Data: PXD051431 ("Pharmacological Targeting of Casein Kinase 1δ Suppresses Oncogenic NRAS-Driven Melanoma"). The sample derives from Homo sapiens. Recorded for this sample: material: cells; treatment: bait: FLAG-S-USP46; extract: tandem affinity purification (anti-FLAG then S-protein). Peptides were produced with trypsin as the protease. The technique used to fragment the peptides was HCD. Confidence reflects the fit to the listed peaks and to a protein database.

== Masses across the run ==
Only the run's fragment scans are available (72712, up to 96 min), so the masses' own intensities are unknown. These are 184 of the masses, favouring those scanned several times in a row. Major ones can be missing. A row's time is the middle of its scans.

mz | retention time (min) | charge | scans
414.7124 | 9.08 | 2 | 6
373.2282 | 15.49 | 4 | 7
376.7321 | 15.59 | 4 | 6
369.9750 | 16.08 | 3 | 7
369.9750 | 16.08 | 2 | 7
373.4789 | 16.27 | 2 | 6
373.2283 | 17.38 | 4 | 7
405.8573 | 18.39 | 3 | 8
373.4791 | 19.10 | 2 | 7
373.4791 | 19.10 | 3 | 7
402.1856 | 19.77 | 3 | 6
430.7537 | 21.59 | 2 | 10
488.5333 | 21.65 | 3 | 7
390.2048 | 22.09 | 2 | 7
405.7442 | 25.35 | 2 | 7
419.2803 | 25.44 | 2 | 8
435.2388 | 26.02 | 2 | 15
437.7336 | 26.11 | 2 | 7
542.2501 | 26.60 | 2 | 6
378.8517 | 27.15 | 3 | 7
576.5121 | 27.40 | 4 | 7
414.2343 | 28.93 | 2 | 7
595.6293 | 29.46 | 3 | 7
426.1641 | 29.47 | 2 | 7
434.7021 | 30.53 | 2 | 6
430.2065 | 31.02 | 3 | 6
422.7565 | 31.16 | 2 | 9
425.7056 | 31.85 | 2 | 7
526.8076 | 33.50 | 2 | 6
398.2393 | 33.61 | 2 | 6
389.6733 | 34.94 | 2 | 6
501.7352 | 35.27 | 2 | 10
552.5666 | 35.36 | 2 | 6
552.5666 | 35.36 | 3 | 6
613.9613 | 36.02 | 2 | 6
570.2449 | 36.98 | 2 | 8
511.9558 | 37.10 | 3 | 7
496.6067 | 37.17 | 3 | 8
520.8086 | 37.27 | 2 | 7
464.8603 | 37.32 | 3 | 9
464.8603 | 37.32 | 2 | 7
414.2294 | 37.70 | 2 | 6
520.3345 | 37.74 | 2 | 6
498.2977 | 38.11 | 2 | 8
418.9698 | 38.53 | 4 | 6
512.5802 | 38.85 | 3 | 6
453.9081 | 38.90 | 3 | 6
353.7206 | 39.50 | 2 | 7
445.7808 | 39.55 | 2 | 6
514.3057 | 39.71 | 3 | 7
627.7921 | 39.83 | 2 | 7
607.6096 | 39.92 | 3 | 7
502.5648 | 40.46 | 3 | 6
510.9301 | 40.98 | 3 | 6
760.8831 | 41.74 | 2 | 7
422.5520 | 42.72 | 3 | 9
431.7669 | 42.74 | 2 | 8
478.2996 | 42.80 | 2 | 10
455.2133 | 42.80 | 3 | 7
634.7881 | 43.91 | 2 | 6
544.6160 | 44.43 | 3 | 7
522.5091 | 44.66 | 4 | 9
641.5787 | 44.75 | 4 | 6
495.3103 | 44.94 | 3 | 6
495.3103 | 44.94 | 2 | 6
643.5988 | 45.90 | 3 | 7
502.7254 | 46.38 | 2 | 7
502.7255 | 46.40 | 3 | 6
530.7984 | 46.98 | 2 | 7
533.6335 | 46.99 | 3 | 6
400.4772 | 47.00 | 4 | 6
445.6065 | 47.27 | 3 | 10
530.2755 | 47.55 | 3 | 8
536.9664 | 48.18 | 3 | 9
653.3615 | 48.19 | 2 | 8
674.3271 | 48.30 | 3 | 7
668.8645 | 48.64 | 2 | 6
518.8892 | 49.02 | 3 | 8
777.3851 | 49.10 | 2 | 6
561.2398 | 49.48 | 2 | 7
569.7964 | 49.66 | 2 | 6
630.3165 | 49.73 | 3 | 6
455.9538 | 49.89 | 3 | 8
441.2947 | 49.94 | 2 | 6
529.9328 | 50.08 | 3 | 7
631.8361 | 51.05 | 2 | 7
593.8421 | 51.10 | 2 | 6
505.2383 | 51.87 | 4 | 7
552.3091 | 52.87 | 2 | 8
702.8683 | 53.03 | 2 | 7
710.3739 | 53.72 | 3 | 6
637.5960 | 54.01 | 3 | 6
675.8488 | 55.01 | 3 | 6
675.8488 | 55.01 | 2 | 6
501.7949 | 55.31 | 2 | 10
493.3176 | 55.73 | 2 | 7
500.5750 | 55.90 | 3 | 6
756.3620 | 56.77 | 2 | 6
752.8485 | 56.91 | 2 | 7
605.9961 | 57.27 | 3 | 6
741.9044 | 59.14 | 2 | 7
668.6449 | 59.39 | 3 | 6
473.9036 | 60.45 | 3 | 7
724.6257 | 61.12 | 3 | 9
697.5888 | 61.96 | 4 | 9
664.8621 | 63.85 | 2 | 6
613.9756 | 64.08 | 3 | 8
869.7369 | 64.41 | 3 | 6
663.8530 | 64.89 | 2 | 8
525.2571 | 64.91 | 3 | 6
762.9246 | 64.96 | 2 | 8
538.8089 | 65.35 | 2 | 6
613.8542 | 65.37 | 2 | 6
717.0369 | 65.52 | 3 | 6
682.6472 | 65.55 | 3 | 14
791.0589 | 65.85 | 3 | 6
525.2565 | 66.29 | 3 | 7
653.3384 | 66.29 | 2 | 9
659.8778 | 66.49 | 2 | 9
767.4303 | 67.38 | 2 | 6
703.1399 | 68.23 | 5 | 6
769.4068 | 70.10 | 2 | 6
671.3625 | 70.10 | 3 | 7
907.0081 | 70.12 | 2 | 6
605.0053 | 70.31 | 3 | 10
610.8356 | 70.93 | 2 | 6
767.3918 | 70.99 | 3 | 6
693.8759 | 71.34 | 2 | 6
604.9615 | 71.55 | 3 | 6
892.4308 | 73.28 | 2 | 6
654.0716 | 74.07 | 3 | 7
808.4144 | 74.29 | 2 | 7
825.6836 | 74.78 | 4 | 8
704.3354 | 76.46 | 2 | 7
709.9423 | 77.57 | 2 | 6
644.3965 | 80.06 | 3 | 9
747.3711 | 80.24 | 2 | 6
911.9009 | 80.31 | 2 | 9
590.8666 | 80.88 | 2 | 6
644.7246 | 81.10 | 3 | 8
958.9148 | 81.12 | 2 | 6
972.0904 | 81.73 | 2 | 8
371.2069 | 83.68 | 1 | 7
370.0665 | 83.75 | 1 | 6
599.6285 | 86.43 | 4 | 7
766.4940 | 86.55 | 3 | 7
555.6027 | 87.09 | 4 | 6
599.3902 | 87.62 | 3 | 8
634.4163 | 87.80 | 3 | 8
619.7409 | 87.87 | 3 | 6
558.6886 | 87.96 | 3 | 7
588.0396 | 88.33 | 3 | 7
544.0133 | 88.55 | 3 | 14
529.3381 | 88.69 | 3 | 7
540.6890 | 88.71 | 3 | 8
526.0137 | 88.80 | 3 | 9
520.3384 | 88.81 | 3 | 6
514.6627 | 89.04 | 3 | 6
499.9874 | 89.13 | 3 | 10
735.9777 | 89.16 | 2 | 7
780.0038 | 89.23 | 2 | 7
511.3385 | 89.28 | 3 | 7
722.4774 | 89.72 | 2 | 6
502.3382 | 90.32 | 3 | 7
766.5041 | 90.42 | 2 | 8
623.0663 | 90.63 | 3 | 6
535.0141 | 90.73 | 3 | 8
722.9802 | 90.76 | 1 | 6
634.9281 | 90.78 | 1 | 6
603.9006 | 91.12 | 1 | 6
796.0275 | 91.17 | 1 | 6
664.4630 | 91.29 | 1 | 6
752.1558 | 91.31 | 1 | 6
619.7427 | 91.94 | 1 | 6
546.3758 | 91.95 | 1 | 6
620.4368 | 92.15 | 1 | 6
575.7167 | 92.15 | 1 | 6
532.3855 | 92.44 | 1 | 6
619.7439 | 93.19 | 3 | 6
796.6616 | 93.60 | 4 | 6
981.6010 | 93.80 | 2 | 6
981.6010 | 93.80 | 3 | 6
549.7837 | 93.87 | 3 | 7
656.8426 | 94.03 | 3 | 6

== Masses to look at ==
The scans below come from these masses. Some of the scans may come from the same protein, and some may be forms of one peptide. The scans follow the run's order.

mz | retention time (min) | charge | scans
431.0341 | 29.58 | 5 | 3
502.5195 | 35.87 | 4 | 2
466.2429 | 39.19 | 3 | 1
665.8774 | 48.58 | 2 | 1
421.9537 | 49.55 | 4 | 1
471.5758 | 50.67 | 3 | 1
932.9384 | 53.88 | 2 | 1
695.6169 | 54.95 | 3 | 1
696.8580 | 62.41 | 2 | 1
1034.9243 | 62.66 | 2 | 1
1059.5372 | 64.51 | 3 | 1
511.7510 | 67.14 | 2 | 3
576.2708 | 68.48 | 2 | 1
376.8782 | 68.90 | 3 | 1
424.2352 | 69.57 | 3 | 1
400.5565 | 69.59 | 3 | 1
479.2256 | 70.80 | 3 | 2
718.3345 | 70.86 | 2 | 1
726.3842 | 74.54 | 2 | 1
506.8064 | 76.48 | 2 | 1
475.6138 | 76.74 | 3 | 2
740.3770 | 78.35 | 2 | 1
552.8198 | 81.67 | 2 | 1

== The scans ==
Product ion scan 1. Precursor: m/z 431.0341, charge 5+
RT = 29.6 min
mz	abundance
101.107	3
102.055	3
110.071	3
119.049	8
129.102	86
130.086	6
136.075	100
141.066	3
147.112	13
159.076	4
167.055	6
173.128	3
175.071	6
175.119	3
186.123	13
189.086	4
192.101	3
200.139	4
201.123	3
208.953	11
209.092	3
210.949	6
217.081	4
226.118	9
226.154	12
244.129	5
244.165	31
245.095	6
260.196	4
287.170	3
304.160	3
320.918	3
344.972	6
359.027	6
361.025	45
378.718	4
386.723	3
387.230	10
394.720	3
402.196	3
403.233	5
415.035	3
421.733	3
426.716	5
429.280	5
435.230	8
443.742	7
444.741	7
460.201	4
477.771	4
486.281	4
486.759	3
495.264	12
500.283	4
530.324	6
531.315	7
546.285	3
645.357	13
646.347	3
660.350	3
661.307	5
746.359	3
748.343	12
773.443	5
Leading candidate: KTGKPM[+15.9949]INLYTDKDTGKPK
Est. probability: 99%
Not ruled out: none close
From: TATA-binding protein-associated factor 2N (TAF15, Q92804)
Peak assignments: imm. Y at 136.075, y1-H2O at 129.102, y2 at 244.165, GK internal at 186.123, y1 at 147.112, y6 at 645.357, y9^2+ at 495.264, y2-H2O at 226.154, y7^2+ at 387.230, b8-NH3^2+ at 435.230, y8^2+ at 444.741, b8^2+ at 443.742, y5 at 530.324, PM[+15.9949] internal at 245.095, y1-NH3 at 130.086, y4 at 429.280, DK internal at 244.129, y7 at 773.443, TDKD internal at 460.201, TG internal at 159.076, TD internal at 217.081, b9^2+ at 500.283, TD-CO internal at 189.086, y7-NH3^2+ at 378.718, b3 at 287.170, KDTG internal at 402.196, a1 at 101.107, b7^2+ at 386.723, TG-H2O internal at 141.066

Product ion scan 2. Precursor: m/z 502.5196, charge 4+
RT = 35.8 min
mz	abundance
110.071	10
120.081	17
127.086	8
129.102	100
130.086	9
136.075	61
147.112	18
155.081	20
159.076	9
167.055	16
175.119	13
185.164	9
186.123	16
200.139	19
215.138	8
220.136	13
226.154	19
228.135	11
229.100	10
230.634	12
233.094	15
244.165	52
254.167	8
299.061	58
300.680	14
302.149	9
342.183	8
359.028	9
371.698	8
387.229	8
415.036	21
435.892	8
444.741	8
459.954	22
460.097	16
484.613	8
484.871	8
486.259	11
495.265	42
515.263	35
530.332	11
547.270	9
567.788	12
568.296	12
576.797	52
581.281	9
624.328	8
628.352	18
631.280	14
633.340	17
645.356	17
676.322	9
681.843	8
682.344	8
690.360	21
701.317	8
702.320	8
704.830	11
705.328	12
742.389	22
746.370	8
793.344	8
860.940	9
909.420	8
Compared with scan 1, this peptide measures about 144.08 Da lighter. Shared peaks include scan 1's y1, y2, y5, y6, y7^2+, y8^2+ and y9^2+. Moved by the same mass, divided by the ion's charge: that scan's b8^2+ to 371.698 (b7^2+ here).
Leading candidate: TGKPMINLYTDKDTGKPK
Est. probability: 99%
Not ruled out: none close
From: TATA-binding protein-associated factor 2N (TAF15, Q92804)
Peak assignments: y1-H2O at 129.102, imm. Y at 136.075, y10^2+ at 576.797, y2 at 244.165, y9^2+ at 495.265, b5 at 515.263, b7 at 742.389, y12^2+ at 690.360, IN-CO internal at 200.139, y2-H2O at 226.154, b6 at 628.352, y1 at 147.112, y11^2+ at 633.340, y6 at 645.356, GK internal at 186.123, y10-H2O^2+ at 567.788, y9-H2O^2+ at 486.259, IN internal at 228.135, y5 at 530.332, PM internal at 229.100, y1-NH3 at 130.086, y15^2+ at 860.940, b2 at 159.076, y12-NH3^2+ isotope at 682.344, b7^2+ at 371.698, y12-NH3^2+ at 681.843, y11-H2O^2+ at 624.328, y8^2+ at 444.741, PMI internal at 342.183, y7^2+ at 387.229

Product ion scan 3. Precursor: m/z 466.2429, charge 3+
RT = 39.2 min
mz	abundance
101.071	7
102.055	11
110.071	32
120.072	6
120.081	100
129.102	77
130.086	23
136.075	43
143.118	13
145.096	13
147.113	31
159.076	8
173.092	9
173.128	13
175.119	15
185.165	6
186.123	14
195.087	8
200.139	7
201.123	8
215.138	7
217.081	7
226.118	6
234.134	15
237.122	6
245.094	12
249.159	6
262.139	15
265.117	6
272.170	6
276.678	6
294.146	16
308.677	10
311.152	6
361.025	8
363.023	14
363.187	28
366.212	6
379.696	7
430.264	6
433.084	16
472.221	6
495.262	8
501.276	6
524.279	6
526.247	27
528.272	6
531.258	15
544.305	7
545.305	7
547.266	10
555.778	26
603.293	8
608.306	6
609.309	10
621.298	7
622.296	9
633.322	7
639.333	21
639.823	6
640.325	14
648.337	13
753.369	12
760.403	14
Compared with scan 2, this peptide measures about 610.34 Da lighter. Recurring here: scan 2's b2 and y1. Moved by the same mass, divided by the ion's charge: that scan's y15^2+ to 555.778 (y9^2+ here).
Leading candidate: TGKPM[+15.9949]INLYTDK
Est. probability: 99%
Not ruled out: none close
From: TATA-binding protein-associated factor 2N (TAF15, Q92804)
Peak assignments: y1-H2O at 129.102, imm. Y at 136.075, y1 at 147.113, y3 at 363.187, y4 at 526.247, y9^2+ at 555.778, y1-NH3 at 130.086, y5 at 639.333, b5 at 531.258, y2 at 262.139, y11^2+ at 648.337, y6 at 753.369, y9-NH3^2+ at 547.266, y3-H2O^2+ at 173.092, b2 at 159.076, b7^2+ at 379.696, y11-NH3^2+ at 639.823, b4-H2O at 366.212, PM[+15.9949]IN internal at 472.221

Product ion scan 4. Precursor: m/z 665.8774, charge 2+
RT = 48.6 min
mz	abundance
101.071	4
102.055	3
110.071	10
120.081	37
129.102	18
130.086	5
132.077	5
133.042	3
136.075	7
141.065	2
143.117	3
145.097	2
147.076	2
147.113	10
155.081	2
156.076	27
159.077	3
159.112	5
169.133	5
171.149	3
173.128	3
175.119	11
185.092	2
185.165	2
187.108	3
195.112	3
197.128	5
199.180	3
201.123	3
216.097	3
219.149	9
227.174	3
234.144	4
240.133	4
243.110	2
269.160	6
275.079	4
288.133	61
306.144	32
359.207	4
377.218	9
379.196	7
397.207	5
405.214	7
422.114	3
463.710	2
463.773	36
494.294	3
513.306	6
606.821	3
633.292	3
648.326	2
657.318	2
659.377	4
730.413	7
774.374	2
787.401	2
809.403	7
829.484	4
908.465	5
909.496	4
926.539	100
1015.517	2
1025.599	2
Leading candidate: GTFVPVANELKR
Est. probability: 99%
Not ruled out: none close
From: Unconventional myosin-Id (MYO1D, O94832)
Peak assignments: y8 at 926.539, b3-H2O at 288.133, imm. F at 120.081, y8^2+ at 463.773, b3 at 306.144, y1 at 175.119, a4 at 377.218, y6 at 730.413, b4 at 405.214, y9^2+ at 513.306, VP-CO internal at 169.133, VP internal at 197.128, y5 at 659.377, y7 at 829.484, imm. E at 102.055, b2 at 159.077, y9 at 1025.599, b2-H2O at 141.065

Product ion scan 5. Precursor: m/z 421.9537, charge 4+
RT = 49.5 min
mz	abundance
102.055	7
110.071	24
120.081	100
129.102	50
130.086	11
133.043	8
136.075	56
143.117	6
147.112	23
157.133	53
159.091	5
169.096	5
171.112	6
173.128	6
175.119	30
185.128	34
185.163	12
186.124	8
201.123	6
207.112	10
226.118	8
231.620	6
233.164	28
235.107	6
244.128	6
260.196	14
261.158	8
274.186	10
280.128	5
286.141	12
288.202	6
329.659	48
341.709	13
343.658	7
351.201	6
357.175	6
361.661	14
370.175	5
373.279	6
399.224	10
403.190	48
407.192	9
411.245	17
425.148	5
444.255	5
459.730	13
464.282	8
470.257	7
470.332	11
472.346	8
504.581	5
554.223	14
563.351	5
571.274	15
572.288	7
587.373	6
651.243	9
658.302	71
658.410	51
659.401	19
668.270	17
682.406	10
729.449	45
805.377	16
Leading candidate: DKYM[+15.9949]NVLFSC[+57.0215]HVR
Est. probability: 99%
Not ruled out: none close
From: Unconventional myosin-Id (MYO1D, O94832)
Peak assignments: imm. F at 120.081, y5 at 658.302, imm. Y at 136.075, y5^2+ at 329.659, y6^2+ at 403.190, y1 at 175.119, LF-CO internal at 233.164, imm. H at 110.071, b5 at 668.270, y3 at 411.245, y6 at 805.377, y4 at 571.274, b4 at 554.223, y7^2+ at 459.730, y4^2+ at 286.141, y2 at 274.186, FS-CO internal at 207.112, b5-NH3 at 651.243, b3 at 407.192, imm. C(cam) at 133.043, LF internal at 261.158, b2-H2O at 226.118, FS internal at 235.107, b2 at 244.128, YM[+15.9949]N internal at 425.148

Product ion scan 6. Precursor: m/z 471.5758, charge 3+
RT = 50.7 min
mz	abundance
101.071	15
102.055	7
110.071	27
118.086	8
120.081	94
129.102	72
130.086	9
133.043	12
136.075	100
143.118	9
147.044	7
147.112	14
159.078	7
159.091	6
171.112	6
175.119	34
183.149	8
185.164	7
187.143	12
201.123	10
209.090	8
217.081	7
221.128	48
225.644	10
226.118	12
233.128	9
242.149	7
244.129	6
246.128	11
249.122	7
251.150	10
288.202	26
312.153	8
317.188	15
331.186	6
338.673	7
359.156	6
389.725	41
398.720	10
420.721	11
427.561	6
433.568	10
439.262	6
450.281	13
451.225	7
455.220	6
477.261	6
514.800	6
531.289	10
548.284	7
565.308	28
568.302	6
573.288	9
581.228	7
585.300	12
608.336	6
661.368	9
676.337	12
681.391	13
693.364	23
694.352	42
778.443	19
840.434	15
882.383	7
Leading candidate: N[+0.9840]KDTLFQDFKR
Est. probability: 98%
Not ruled out: none close
From: Unconventional myosin-Id (MYO1D, O94832)
Peak assignments: imm. F at 120.081, y1 at 175.119, y4 at 565.308, y5 at 693.364, y6 at 840.434, imm. Q at 101.071, y3 at 450.281, b2-H2O at 226.118, y5-NH3 at 676.337, y9^2+ at 585.300, y6^2+ at 420.721, y3^2+ at 225.644, b5 at 573.288, y4-NH3 at 548.284, y5-NH3^2+ at 338.673, b3 at 359.156, b2 at 244.129, y7^2+ at 477.261

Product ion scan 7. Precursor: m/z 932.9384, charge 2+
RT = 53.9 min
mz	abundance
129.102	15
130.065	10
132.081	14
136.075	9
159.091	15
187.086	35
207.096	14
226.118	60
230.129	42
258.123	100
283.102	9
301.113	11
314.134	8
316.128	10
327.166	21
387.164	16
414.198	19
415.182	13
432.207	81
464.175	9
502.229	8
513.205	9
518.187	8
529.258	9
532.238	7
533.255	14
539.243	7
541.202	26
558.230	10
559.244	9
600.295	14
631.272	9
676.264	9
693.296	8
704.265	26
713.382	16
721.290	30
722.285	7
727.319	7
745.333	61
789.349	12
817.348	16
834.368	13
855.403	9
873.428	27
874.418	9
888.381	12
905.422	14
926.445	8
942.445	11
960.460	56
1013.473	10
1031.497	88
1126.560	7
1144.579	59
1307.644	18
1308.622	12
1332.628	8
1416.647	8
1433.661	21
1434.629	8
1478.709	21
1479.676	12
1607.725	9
Leading candidate: AWEGNYLASKPDTPQTS
Est. probability: 99%
Not ruled out: none close
From: Unconventional myosin-Id (MYO1D, O94832)
Peak assignments: b2 at 258.123, y10 at 1031.497, y4 at 432.207, y7 at 745.333, PQ internal at 226.118, y11 at 1144.579, y9 at 960.460, a2 at 230.129, b6 at 721.290, y8 at 873.428, b6-NH3 at 704.265, b5-NH3 at 541.202, b13 at 1433.661, y14 at 1478.709, TPQ internal at 327.166, y4-H2O at 414.198, y12 at 1307.644, b3 at 387.164, b7-NH3 at 817.348, imm. W at 159.091, y2 at 207.096, y5 at 533.255, b11-H2O^2+ at 600.295, b7 at 834.368, y4-NH3 at 415.182, b8-NH3 at 888.381, EGN internal at 301.113, y9-H2O at 942.445, WE internal at 316.128, b5 at 558.230, EGN-H2O internal at 283.102, EGNY internal at 464.175, imm. Y at 136.075, b12 at 1332.628, PDT internal at 314.134, b13-NH3 at 1416.647, a6 at 693.296, y7-H2O at 727.319, y11-H2O at 1126.560, PDTPQ internal at 539.243

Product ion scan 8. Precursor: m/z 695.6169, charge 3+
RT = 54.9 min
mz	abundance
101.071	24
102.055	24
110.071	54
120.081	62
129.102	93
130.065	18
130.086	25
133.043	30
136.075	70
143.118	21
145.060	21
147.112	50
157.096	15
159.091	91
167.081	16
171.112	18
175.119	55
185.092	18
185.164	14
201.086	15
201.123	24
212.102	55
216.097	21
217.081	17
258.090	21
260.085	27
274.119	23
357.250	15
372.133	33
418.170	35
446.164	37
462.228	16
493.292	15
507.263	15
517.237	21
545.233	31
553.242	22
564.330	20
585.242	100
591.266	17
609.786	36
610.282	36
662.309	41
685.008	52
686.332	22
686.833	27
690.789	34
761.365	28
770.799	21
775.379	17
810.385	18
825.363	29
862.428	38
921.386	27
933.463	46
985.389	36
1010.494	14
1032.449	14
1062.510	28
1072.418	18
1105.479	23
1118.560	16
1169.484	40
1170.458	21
Leading candidate: SGDWVC[+57.0215]PNPSC[+57.0215]GNM[+15.9949]NFAR
Est. probability: 99%
Not ruled out: none close
From: TATA-binding protein-associated factor 2N (TAF15, Q92804)
Peak assignments: y10^2+ at 585.242, imm. W at 159.091, imm. F at 120.081, y1 at 175.119, y10 at 1169.484, b4 at 446.164, y8 at 985.389, a4 at 418.170, y12^2+ at 690.789, C[+57.0215]PN internal at 372.133, b5 at 545.233, imm. C(cam) at 133.043, y7 at 825.363, y7-CH4SO at 761.365, b3 at 260.085, y10-CH4SO at 1105.479, y10-CH4SO^2+ at 553.242, b2 at 145.060, a5 at 517.237, y13^2+ at 770.799, y9 at 1072.418, y4 at 507.263

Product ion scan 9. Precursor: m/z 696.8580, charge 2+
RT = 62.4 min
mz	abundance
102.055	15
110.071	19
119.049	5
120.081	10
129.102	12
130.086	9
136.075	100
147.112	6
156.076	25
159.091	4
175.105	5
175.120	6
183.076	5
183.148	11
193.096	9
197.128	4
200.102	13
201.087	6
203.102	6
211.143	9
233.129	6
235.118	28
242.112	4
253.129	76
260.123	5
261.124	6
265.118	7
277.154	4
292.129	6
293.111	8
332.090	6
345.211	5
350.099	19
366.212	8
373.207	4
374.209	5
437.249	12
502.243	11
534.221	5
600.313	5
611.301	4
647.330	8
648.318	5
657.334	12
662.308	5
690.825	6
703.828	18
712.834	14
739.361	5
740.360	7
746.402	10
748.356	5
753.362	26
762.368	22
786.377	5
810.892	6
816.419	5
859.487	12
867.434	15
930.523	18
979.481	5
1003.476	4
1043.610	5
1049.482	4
Leading candidate: N[+0.9840]SM[+15.9949]IALVDNLASK
Est. probability: 90%
Not ruled out: none close
From: Unconventional myosin-Id (MYO1D, O94832)
Peak assignments: b3 at 350.099, y9 at 930.523, y8 at 859.487, y1-H2O at 129.102, y7 at 746.402, y1-NH3 at 130.086, y6 at 647.330, b3-H2O at 332.090, y1 at 147.112, y10 at 1043.610, b5 at 534.221

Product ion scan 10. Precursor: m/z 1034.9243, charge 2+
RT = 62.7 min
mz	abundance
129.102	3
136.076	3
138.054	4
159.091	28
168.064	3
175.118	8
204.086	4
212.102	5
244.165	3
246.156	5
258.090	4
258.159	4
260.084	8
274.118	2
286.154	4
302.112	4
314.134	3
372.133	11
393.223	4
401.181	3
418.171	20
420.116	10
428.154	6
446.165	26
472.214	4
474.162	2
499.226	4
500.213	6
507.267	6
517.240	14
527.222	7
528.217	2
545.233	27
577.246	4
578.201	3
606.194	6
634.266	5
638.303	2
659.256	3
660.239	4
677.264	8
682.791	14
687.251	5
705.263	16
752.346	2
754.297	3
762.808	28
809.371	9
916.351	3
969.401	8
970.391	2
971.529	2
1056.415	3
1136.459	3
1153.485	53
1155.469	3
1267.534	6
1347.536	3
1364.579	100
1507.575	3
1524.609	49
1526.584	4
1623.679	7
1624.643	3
Relative to scan 8, the neutral mass is about 15.99 Da lighter. Recurring here: that scan's b3, b4, b5, y1 and y4. Moved by the same mass, divided by the ion's charge: that scan's y7 to 809.371, y8 to 969.401, y10 to 1153.485, y10^2+ to 577.246, y12^2+ to 682.791.
Leading candidate: SGDWVC[+57.0215]PNPSC[+57.0215]GNMNFAR
Est. probability: 99%
Not ruled out: none close
From: TATA-binding protein-associated factor 2N (TAF15, Q92804)
Peak assignments: y12 at 1364.579, y10 at 1153.485, y13 at 1524.609, y13^2+ at 762.808, imm. W at 159.091, b5 at 545.233, b4 at 446.165, a4 at 418.171, b6 at 705.263, a5 at 517.240, y12^2+ at 682.791, C[+57.0215]PN internal at 372.133, y7 at 809.371, a6 at 677.264, b3 at 260.084, y1 at 175.118, y8 at 969.401, b5-H2O at 527.222, y14 at 1623.679, y11 at 1267.534, b4-H2O at 428.154, y4 at 507.267, b6-H2O at 687.251, y2 at 246.156, PN internal at 212.102, y11^2+ at 634.266, y10^2+ at 577.246, WV-CO internal at 258.159, C[+57.0215]P internal at 258.090, WV internal at 286.154, y3 at 393.223, DW internal at 302.112, y13-NH3^2+ at 754.297, DWV internal at 401.181, y13-NH3 at 1507.575, y10-NH3 at 1136.459, b8 at 916.351, y6 at 752.346, y5 at 638.303, DW-CO internal at 274.118

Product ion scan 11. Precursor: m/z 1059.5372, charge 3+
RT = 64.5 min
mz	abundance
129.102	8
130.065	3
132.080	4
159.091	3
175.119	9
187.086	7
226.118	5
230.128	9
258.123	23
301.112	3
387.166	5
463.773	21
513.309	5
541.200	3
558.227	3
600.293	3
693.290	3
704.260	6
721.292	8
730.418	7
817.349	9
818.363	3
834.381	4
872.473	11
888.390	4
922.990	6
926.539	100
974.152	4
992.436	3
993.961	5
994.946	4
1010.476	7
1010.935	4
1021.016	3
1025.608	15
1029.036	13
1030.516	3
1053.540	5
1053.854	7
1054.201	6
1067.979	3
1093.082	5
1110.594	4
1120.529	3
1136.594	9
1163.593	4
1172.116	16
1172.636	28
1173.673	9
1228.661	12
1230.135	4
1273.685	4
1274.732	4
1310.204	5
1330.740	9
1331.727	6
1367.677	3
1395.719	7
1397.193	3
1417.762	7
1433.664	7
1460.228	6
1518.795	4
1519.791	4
Against scan 7, this peptide measures about 1311.73 Da heavier. Recurring here: scan 7's b2, b3, b5, b6, b7 and b13.
Leading candidate: AWEGNYLASKPDTPQTSGTFVPVANELKR
Est. probability: 99%
Not ruled out: none close
From: Unconventional myosin-Id (MYO1D, O94832)
Peak assignments: y8 at 926.539, b2 at 258.123, y8^2+ at 463.773, y22^2+ at 1172.116, y9 at 1025.608, y19^2+ at 1029.036, y23^2+ at 1228.661, y16^2+ at 872.473, a2 at 230.128, y1 at 175.119, b7-NH3 at 817.349, y12 at 1330.740, y21^2+ at 1136.594, b6 at 721.292, y13 at 1417.762, y26^2+ at 1395.719, parent-NH3^3+ at 1053.854, y6 at 730.418, b13 at 1433.664, b6-NH3 at 704.260, y17^2+ at 922.990, y27^2+ at 1460.228, y24^2+ at 1310.204, b3 at 387.166, y20^2+ at 1093.082, y9^2+ at 513.309, parent-H2O^3+ at 1053.540, PQ internal at 226.118, b19-H2O^2+ at 993.961, b7 at 834.381, b8-NH3 at 888.390, y22-NH3^2+ at 1163.593, b5-NH3 at 541.200, b20-NH3^2+ at 1067.979, b5 at 558.227, b9 at 992.436, b10 at 1120.529, imm. W at 159.091, b11-H2O^2+ at 600.293, EGN internal at 301.112

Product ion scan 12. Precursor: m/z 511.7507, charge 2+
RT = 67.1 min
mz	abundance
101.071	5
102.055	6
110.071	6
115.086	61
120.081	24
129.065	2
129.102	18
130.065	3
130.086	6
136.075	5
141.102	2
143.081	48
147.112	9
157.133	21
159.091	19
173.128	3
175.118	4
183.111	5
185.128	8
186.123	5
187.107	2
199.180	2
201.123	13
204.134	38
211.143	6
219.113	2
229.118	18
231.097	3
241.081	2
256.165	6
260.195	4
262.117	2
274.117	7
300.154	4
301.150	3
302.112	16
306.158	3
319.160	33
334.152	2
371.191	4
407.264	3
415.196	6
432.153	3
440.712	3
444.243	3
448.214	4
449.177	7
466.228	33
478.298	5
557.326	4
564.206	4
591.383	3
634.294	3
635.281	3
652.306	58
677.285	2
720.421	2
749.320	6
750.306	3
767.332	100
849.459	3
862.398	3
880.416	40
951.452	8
Leading candidate: AAIDWFDGK
Est. probability: 99%
Not ruled out: none close
From: TATA-binding protein-associated factor 2N (TAF15, Q92804) (or a close relative)
Peak assignments: y6 at 767.332, a2 at 115.086, y5 at 652.306, b2 at 143.081, y7 at 880.416, y2 at 204.134, y3 at 319.160, y4 at 466.228, imm. F at 120.081, AI-CO internal at 157.133, imm. W at 159.091, ID internal at 229.118, y1-H2O at 129.102, DW internal at 302.112, ID-CO internal at 201.123, y1 at 147.112, y8 at 951.452, AI internal at 185.128, DW-CO internal at 274.117, DWF internal at 449.177, b3 at 256.165, y1-NH3 at 130.086, IDW internal at 415.196, y6-H2O at 749.320, y2-H2O at 186.123, y4-H2O at 448.214, b4 at 371.191, AID internal at 300.154, DWFD internal at 564.206, y3-H2O at 301.150, y5-H2O at 634.294, y6-NH3 at 750.306, y7-H2O at 862.398, y7^2+ at 440.712, WF-CO internal at 306.158, y5-NH3 at 635.281, y2-NH3 at 187.107, WF internal at 334.152
Likely interfering peptide: KVESLQEEIAFLK, 3+, precursor 511.96. Ions: y2 at 260.195, y3 at 407.264, b4 at 444.243, y4 at 478.298, b5 at 557.326, y5 at 591.383

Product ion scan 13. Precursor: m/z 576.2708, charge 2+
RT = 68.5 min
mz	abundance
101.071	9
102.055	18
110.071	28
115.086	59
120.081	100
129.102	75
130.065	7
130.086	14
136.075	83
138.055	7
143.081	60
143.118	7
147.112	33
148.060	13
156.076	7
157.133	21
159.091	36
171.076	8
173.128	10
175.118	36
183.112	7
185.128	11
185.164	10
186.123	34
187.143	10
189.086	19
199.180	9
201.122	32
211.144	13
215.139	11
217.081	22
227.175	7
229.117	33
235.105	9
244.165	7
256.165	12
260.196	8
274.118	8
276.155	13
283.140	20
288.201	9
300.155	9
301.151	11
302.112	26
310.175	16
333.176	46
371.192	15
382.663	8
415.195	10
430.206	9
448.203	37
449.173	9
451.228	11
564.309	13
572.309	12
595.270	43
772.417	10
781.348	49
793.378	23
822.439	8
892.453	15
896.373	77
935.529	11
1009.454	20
Compared with scan 12, the neutral mass is about 129.04 Da heavier. Shared peaks include that scan's b2, b3 and b4. Shifted by that mass: that scan's y1 to 276.155 (y2 here), y2 to 333.176 (y3 here), y3 to 448.203 (y4 here), y4 to 595.270 (y5 here), y5 to 781.348 (y6 here).
Leading candidate: AAIDWFDGKE
Est. probability: 99%
Not ruled out: none close
From: TATA-binding protein-associated factor 2N (TAF15, Q92804) (or a close relative)
Peak assignments: imm. F at 120.081, y7 at 896.373, b2 at 143.081, a2 at 115.086, y6 at 781.348, y3 at 333.176, y5 at 595.270, y4 at 448.203, imm. W at 159.091, GK internal at 186.123, ID internal at 229.117, ID-CO internal at 201.122, DW internal at 302.112, AI-CO internal at 157.133, y8 at 1009.454, imm. E at 102.055, b4 at 371.192, y1 at 148.060, y2 at 276.155, b3 at 256.165, DGK internal at 301.151, AI internal at 185.128, IDW internal at 415.195, AID internal at 300.155, DW-CO internal at 274.118, y6-NH3^2+ at 382.663

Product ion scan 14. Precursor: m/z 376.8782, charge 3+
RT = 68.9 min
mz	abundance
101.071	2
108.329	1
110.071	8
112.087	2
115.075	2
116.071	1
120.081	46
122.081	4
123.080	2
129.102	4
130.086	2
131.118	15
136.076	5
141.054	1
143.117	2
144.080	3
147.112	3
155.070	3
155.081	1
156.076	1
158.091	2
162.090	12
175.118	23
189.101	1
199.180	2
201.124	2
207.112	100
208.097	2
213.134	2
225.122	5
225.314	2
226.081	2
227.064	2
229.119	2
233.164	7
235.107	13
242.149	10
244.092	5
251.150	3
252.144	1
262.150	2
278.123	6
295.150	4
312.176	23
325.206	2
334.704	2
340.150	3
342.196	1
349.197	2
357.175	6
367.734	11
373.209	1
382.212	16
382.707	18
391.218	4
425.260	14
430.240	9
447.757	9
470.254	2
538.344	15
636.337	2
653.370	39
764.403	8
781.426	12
Leading candidate: SFLQDLIHR
Est. probability: 99%
Not ruled out: none close
From: Metal cation symporter ZIP14 (SLC39A14, Q15043)
Peak assignments: a2 at 207.112, imm. F at 120.081, y5 at 653.370, y1 at 175.118, y2 at 312.176, y6-NH3^2+ at 382.707, y6-H2O^2+ at 382.212, y4 at 538.344, y3 at 425.260, b2 at 235.107, y6 at 781.426, LQ internal at 242.149, y7^2+ at 447.757, imm. H at 110.071, y6-NH3 at 764.403, LQD internal at 357.175, QD internal at 244.092, y6^2+ at 391.218, y2-NH3 at 295.150, IH internal at 251.150, DL-CO internal at 201.124, imm. Q at 101.071, imm. R-NH3 at 112.087, DL internal at 229.119, y3^2+ at 213.134, y1-NH3 at 158.091

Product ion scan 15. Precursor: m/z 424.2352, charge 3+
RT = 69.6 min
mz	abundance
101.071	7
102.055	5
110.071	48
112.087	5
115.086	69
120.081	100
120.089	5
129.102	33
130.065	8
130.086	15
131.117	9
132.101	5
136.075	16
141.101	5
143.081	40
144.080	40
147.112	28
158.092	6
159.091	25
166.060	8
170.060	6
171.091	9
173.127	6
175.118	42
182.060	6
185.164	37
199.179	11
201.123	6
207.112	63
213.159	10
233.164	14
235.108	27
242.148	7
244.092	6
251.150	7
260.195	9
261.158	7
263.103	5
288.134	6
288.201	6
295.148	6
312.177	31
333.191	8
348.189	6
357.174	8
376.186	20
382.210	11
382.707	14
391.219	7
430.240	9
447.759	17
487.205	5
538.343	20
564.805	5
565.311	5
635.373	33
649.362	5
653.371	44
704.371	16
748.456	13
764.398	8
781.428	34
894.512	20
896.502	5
Relative to scan 14, the neutral mass is about 142.07 Da heavier. The peaks in common include scan 14's y1, y2, y4, y5, y6, y6^2+ and y7^2+.
Leading candidate: AASFLQDLIHR
Est. probability: 99%
Not ruled out: none close
From: Metal cation symporter ZIP14 (SLC39A14, Q15043)
Peak assignments: imm. F at 120.081, a2 at 115.086, SF-CO internal at 207.112, imm. H at 110.071, y5 at 653.371, y1 at 175.118, b2 at 143.081, y6 at 781.428, y2 at 312.177, SF internal at 235.108, y4 at 538.343, y7 at 894.512, y7^2+ at 447.759, y6-NH3^2+ at 382.707, FL-CO internal at 233.164, y6-H2O^2+ at 382.210, y6-NH3 at 764.398, LQD internal at 357.174, LQ internal at 242.148, y6^2+ at 391.219, IH internal at 251.150, FL internal at 261.158, imm. Q at 101.071, QD internal at 244.092, y2-NH3 at 295.148, SFL internal at 348.189, y1-NH3 at 158.092, imm. R-NH3 at 112.087, y9^2+ isotope at 565.311, y9^2+ at 564.805

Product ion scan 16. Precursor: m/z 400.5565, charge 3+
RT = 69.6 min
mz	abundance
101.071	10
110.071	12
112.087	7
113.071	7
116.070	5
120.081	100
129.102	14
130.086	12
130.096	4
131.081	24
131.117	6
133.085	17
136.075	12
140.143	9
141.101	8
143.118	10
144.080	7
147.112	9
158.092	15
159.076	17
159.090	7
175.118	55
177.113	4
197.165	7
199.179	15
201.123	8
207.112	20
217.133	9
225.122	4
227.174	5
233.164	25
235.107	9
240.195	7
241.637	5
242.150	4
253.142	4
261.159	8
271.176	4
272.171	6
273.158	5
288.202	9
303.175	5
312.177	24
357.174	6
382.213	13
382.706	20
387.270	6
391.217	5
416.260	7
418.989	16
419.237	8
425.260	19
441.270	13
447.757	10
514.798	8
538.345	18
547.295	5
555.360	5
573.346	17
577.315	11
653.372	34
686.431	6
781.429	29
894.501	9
Compared with scan 14, this peptide measures about 71.03 Da heavier. The peaks in common include that scan's y1, y2, y3, y4, y5, y6, y6^2+ and y7^2+.
Leading candidate: ASFLQDLIHR
Est. probability: 99%
Not ruled out: none close
From: Metal cation symporter ZIP14 (SLC39A14, Q15043)
Peak assignments: imm. F at 120.081, y1 at 175.118, y5 at 653.372, y6 at 781.429, y2 at 312.177, a2 at 131.081, SF-CO internal at 207.112, y6-NH3^2+ at 382.706, y3 at 425.260, y4 at 538.345, b2 at 159.076, LI-CO internal at 199.179, y1-NH3 at 158.092, y6-H2O^2+ at 382.213, imm. H at 110.071, y7^2+ at 447.757, imm. Q at 101.071, SF internal at 235.107, y4-NH3^2+ at 261.159, imm. R-NH3 at 112.087, LQD internal at 357.174, LI internal at 227.174, y6^2+ at 391.217, LQ internal at 242.150

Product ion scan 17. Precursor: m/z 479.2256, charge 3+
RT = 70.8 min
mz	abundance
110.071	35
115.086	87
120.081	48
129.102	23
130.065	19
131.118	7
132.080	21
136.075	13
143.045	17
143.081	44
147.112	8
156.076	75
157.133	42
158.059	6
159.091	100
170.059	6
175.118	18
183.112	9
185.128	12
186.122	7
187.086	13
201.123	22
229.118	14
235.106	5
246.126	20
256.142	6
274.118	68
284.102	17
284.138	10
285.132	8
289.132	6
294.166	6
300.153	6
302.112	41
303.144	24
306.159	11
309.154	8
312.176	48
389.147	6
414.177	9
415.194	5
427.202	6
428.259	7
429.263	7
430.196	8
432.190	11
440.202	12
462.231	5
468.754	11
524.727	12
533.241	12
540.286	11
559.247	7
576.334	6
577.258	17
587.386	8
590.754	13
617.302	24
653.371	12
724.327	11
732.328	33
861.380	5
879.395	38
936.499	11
Compared with scan 13, the neutral mass is about 284.13 Da heavier. The peaks in common include scan 13's b2. Moved by the same mass: that scan's y1 to 432.190 (y3 here), y3 to 617.302 (y5 here), y4 to 732.328 (y6 here), y5 to 879.395 (y7 here).
Leading candidate: AAIDWFDGKEFH
Est. probability: 99%
Not ruled out: none close
From: TATA-binding protein-associated factor 2N (TAF15, Q92804)
Peak assignments: imm. W at 159.091, a2 at 115.086, y1 at 156.076, DW-CO internal at 274.118, imm. F at 120.081, b2 at 143.081, AI-CO internal at 157.133, DW internal at 302.112, y7 at 879.395, imm. H at 110.071, y6 at 732.328, y2 at 303.144, y5 at 617.302, ID-CO internal at 201.123, ID internal at 229.118, y9^2+ at 590.754, y8^2+ at 533.241, AI internal at 185.128, y7^2+ at 440.202, y8-NH3^2+ at 524.727, y3 at 432.190, y3-H2O at 414.177, y5^2+ at 309.154, y2-H2O at 285.132, GK internal at 186.122, y5-H2O^2+ at 300.153, GKEF internal at 462.231, IDW internal at 415.194, y7-H2O at 861.380

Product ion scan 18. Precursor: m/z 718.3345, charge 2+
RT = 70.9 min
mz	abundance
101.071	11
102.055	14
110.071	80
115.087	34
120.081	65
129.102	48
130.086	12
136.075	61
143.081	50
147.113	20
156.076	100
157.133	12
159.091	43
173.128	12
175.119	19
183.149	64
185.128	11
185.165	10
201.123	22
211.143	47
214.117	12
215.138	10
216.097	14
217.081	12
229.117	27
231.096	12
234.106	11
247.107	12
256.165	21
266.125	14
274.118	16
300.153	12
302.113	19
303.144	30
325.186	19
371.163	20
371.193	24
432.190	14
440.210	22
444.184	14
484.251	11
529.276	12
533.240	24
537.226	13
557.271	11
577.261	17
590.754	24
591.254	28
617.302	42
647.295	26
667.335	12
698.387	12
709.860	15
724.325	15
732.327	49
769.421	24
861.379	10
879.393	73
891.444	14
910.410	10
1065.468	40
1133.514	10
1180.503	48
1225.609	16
The same neutral mass as scan 17, at another charge and at about the same time. The peaks in common include that scan's y1, y2, y3, y5, y6, y7, y8^2+ and y9^2+.
Leading candidate: AAIDWFDGKEFH
Est. probability: 99%
Not ruled out: none close
From: TATA-binding protein-associated factor 2N (TAF15, Q92804)
Peak assignments: y1 at 156.076, imm. H at 110.071, y7 at 879.393, imm. F at 120.081, b2 at 143.081, y6 at 732.327, y9 at 1180.503, imm. W at 159.091, y5 at 617.302, y8 at 1065.468, a2 at 115.087, y2 at 303.144, y9^2+ isotope at 591.254, ID internal at 229.117, y10^2+ at 647.295, b4 at 371.193, y8^2+ at 533.240, y9^2+ at 590.754, ID-CO internal at 201.123, b3 at 256.165, DW internal at 302.113, DW-CO internal at 274.118, imm. E at 102.055, y3 at 432.190, AI-CO internal at 157.133, a5 at 529.276, AID internal at 300.153, b5 at 557.271, AI internal at 185.128, y7-H2O at 861.379, b10 at 1133.514

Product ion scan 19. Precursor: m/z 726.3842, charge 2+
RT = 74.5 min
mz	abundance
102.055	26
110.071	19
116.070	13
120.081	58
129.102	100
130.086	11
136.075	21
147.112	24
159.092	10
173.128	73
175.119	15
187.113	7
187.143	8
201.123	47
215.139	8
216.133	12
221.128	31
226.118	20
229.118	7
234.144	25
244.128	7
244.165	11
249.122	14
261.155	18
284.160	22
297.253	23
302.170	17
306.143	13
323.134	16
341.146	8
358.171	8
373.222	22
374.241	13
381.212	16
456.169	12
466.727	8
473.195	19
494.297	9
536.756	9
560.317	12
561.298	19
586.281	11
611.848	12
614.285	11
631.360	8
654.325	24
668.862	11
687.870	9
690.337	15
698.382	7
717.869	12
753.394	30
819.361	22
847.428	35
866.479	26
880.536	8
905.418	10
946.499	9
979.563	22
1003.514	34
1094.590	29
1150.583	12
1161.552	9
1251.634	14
Leading candidate: DNKDLIVC[+57.0215]LFSK
Est. probability: 99%
Not ruled out: none close
From: Unconventional myosin-Id (MYO1D, O94832)
Peak assignments: y1-H2O at 129.102, imm. F at 120.081, y6 at 753.394, y9 at 1094.590, y7 at 866.479, y2 at 234.144, y5 at 654.325, y1 at 147.112, y8 at 979.563, b4 at 473.195, y3 at 381.212, parent-NH3^2+ at 717.869, y10^2+ at 611.848, y2-H2O at 216.133, b4-NH3 at 456.169, y11^2+ at 668.862, b5 at 586.281, y1-NH3 at 130.086, y4 at 494.297, b3 at 358.171, b3-NH3 at 341.146

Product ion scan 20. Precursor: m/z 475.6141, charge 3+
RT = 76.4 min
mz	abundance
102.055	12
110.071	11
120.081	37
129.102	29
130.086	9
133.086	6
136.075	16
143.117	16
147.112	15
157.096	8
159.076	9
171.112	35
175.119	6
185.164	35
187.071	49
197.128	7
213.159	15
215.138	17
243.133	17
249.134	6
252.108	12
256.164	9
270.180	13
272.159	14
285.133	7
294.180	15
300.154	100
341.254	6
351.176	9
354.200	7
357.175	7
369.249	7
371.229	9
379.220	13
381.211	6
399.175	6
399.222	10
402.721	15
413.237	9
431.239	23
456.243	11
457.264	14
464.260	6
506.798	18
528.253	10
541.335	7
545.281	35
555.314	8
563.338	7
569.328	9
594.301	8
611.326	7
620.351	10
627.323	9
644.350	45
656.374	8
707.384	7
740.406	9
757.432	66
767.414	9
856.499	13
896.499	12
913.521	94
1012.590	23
Leading candidate: IGELVGVLVNHFK
Est. probability: 99%
Not ruled out: none close
From: Unconventional myosin-Id (MYO1D, O94832)
Peak assignments: b3 at 300.154, y8 at 913.521, y6 at 757.432, GE internal at 187.071, y5 at 644.350, imm. F at 120.081, b2 at 171.112, y4 at 545.281, LV-CO internal at 185.164, y1-H2O at 129.102, y9 at 1012.590, y3 at 431.239, y9^2+ at 506.798, EL internal at 243.133, EL-CO internal at 215.138, a2 at 143.117, LV internal at 213.159, y2 at 294.180, y1 at 147.112, a3 at 272.159, y8^2+ at 457.264, LVG internal at 270.180, y6^2+ at 379.220, y7 at 856.499, NH internal at 252.108, imm. E at 102.055, y8-NH3 at 896.499, imm. H at 110.071, y4-NH3 at 528.253, GELV internal at 399.222, b6 at 569.328, GE-CO internal at 159.076, y6-NH3 at 740.406, y1-NH3 at 130.086, y5-NH3 at 627.323, VNH internal at 351.176, b4 at 413.237, VGV internal at 256.164, VG internal at 157.096, y12^2+ at 656.374, y10^2+ at 563.338, a6 at 541.335, HF internal at 285.133, LVGV internal at 369.249, NHF internal at 399.175, LVNH internal at 464.260

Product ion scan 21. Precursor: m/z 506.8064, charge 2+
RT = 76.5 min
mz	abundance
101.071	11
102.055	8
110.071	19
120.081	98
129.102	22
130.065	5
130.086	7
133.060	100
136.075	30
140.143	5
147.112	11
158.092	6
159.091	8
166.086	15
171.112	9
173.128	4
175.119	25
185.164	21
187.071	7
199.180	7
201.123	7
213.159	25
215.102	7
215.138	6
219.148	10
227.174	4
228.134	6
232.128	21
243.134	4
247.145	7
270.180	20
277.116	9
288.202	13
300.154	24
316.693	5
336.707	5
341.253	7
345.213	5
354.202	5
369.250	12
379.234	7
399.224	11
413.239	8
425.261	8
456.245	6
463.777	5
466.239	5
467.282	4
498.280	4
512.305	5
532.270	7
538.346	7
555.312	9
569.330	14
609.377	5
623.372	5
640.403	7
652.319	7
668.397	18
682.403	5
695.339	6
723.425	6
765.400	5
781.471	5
Against scan 20, this peptide measures about 412.22 Da lighter. Recurring here: scan 20's b2, b3, b4 and b6. Moved by the same mass: scan 20's y4 to 133.060 (y1 here), y5 to 232.128 (y2 here), y6 to 345.213 (y3 here).
Leading candidate: IGELVGVLVN
Est. probability: 99%
Not ruled out: none close
From: Unconventional myosin-Id (MYO1D, O94832)
Peak assignments: y1 at 133.060, b3 at 300.154, y2 at 232.128, LVG internal at 270.180, b7 at 668.397, b6 at 569.330, LVGV internal at 369.250, GELV internal at 399.224, b2 at 171.112, imm. E at 102.055, b4 at 413.239, a7 at 640.403, y2-NH3 at 215.102, y3 at 345.213, b5 at 512.305, b8 at 781.471

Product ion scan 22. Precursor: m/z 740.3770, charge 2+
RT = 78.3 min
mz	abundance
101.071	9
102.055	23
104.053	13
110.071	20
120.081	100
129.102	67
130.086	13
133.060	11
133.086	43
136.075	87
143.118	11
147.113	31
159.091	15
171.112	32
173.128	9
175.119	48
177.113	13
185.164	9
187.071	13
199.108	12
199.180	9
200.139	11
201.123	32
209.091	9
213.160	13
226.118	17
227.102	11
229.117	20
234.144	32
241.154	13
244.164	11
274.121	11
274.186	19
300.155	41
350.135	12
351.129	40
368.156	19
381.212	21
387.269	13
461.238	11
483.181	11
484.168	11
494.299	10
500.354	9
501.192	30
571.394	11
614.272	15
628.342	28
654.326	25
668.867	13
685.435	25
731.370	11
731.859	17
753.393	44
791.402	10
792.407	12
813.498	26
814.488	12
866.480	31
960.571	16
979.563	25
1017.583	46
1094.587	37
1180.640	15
Relative to scan 19, this peptide measures about 27.99 Da heavier. The peaks in common include that scan's y3, y4, y5, y6, y7, y8, y9 and y11^2+. Moved by the same mass: that scan's b4 to 501.192, b5 to 614.272.
Leading candidate: [+27.9949]-DNKDLIVC[+57.0215]LFSK
Est. probability: 85%
Not ruled out: something else (15%)
From: Unconventional myosin-Id (MYO1D, O94832)
Peak assignments: imm. F at 120.081, y1-H2O at 129.102, y6 at 753.393, y9 at 1094.587, y2 at 234.144, y1 at 147.113, y7 at 866.480, b4 at 501.192, y5 at 654.326, y8 at 979.563, y3 at 381.212, b3-H2O at 368.156, parent-NH3^2+ at 731.859, b5 at 614.272, y11^2+ at 668.867, y1-NH3 at 130.086, b4-NH3 at 484.168, parent-H2O^2+ at 731.370, b4-H2O at 483.181, y4 at 494.299

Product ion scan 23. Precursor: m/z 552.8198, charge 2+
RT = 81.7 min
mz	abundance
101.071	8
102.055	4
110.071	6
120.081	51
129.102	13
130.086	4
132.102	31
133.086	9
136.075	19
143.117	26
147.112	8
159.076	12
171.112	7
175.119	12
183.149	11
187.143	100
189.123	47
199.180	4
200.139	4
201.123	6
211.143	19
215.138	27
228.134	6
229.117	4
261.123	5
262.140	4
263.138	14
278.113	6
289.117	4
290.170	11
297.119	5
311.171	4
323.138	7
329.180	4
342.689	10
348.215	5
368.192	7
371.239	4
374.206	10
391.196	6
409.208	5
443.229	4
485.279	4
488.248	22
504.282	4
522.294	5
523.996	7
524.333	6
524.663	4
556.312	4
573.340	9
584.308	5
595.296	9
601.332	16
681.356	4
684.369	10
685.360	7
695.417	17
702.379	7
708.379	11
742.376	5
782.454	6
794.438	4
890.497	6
Leading candidate: TIPLYNLTGL
Est. probability: 99%
Not ruled out: none close
From: Unconventional myosin-Id (MYO1D, O94832)
Peak assignments: a2 at 187.143, y2 at 189.123, y1 at 132.102, b2 at 215.138, PLYN internal at 488.248, imm. Y at 136.075, PLYNL internal at 601.332, y3 at 290.170, PLY internal at 374.206, b6-H2O at 684.369, b6 at 702.379, b6-NH3 at 685.360, y2-H2O at 171.112, y8 at 890.497, LYN internal at 391.196, NLT internal at 329.180, LYNL internal at 504.282, NLT-H2O internal at 311.171

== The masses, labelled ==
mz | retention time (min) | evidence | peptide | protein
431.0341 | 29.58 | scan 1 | KTGKPM[+15.9949]INLYTDKDTGKPK | TAF15
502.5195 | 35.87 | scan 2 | TGKPMINLYTDKDTGKPK | TAF15
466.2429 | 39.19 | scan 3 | TGKPM[+15.9949]INLYTDK | TAF15
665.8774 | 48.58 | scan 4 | GTFVPVANELKR | MYO1D
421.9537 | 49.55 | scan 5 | DKYM[+15.9949]NVLFSC[+57.0215]HVR | MYO1D
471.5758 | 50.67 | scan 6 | N[+0.9840]KDTLFQDFKR | MYO1D
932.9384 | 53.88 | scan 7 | AWEGNYLASKPDTPQTS | MYO1D
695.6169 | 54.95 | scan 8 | SGDWVC[+57.0215]PNPSC[+57.0215]GNM[+15.9949]NFAR | TAF15
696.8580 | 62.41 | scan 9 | N[+0.9840]SM[+15.9949]IALVDNLASK | MYO1D
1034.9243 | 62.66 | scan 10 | SGDWVC[+57.0215]PNPSC[+57.0215]GNMNFAR | TAF15
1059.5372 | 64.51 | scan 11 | AWEGNYLASKPDTPQTSGTFVPVANELKR | MYO1D
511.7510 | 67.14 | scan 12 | AAIDWFDGK | TAF15 (or a close relative)
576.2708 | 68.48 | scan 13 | AAIDWFDGKE | TAF15 (or a close relative)
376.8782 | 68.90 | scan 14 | SFLQDLIHR | SLC39A14
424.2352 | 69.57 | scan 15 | AASFLQDLIHR | SLC39A14
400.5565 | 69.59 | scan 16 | ASFLQDLIHR | SLC39A14
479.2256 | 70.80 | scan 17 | AAIDWFDGKEFH | TAF15
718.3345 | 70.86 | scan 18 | AAIDWFDGKEFH | TAF15
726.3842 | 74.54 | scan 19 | DNKDLIVC[+57.0215]LFSK | MYO1D
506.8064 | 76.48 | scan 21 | IGELVGVLVN | MYO1D
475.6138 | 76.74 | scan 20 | IGELVGVLVNHFK | MYO1D
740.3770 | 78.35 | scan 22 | [+27.9949]-DNKDLIVC[+57.0215]LFSK | MYO1D
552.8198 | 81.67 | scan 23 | TIPLYNLTGL | MYO1D

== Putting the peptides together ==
- Scans 1, 2, 3, 8, 10, 12, 13, 17 and 18: 7 peptides of TATA-binding protein-associated factor 2N (TAF15, Q92804). These scans cover residues 265-283, 298-309 and 355-372 of its 592 residues. 2 of the peptides could also come from a close relative.
- Scans 4, 5, 6, 7, 9, 11, 19, 20, 21, 22 and 23: 10 peptides of Unconventional myosin-Id (MYO1D, O94832). These scans cover residues 523-533, 570-582, 822-850, 852-864, 898-907, 923-934 and 942-954 of its 1006 residues.
- Scans 14, 15 and 16: 3 peptides of Metal cation symporter ZIP14 (SLC39A14, Q15043). These scans cover residues 40-50 of its 492 residues.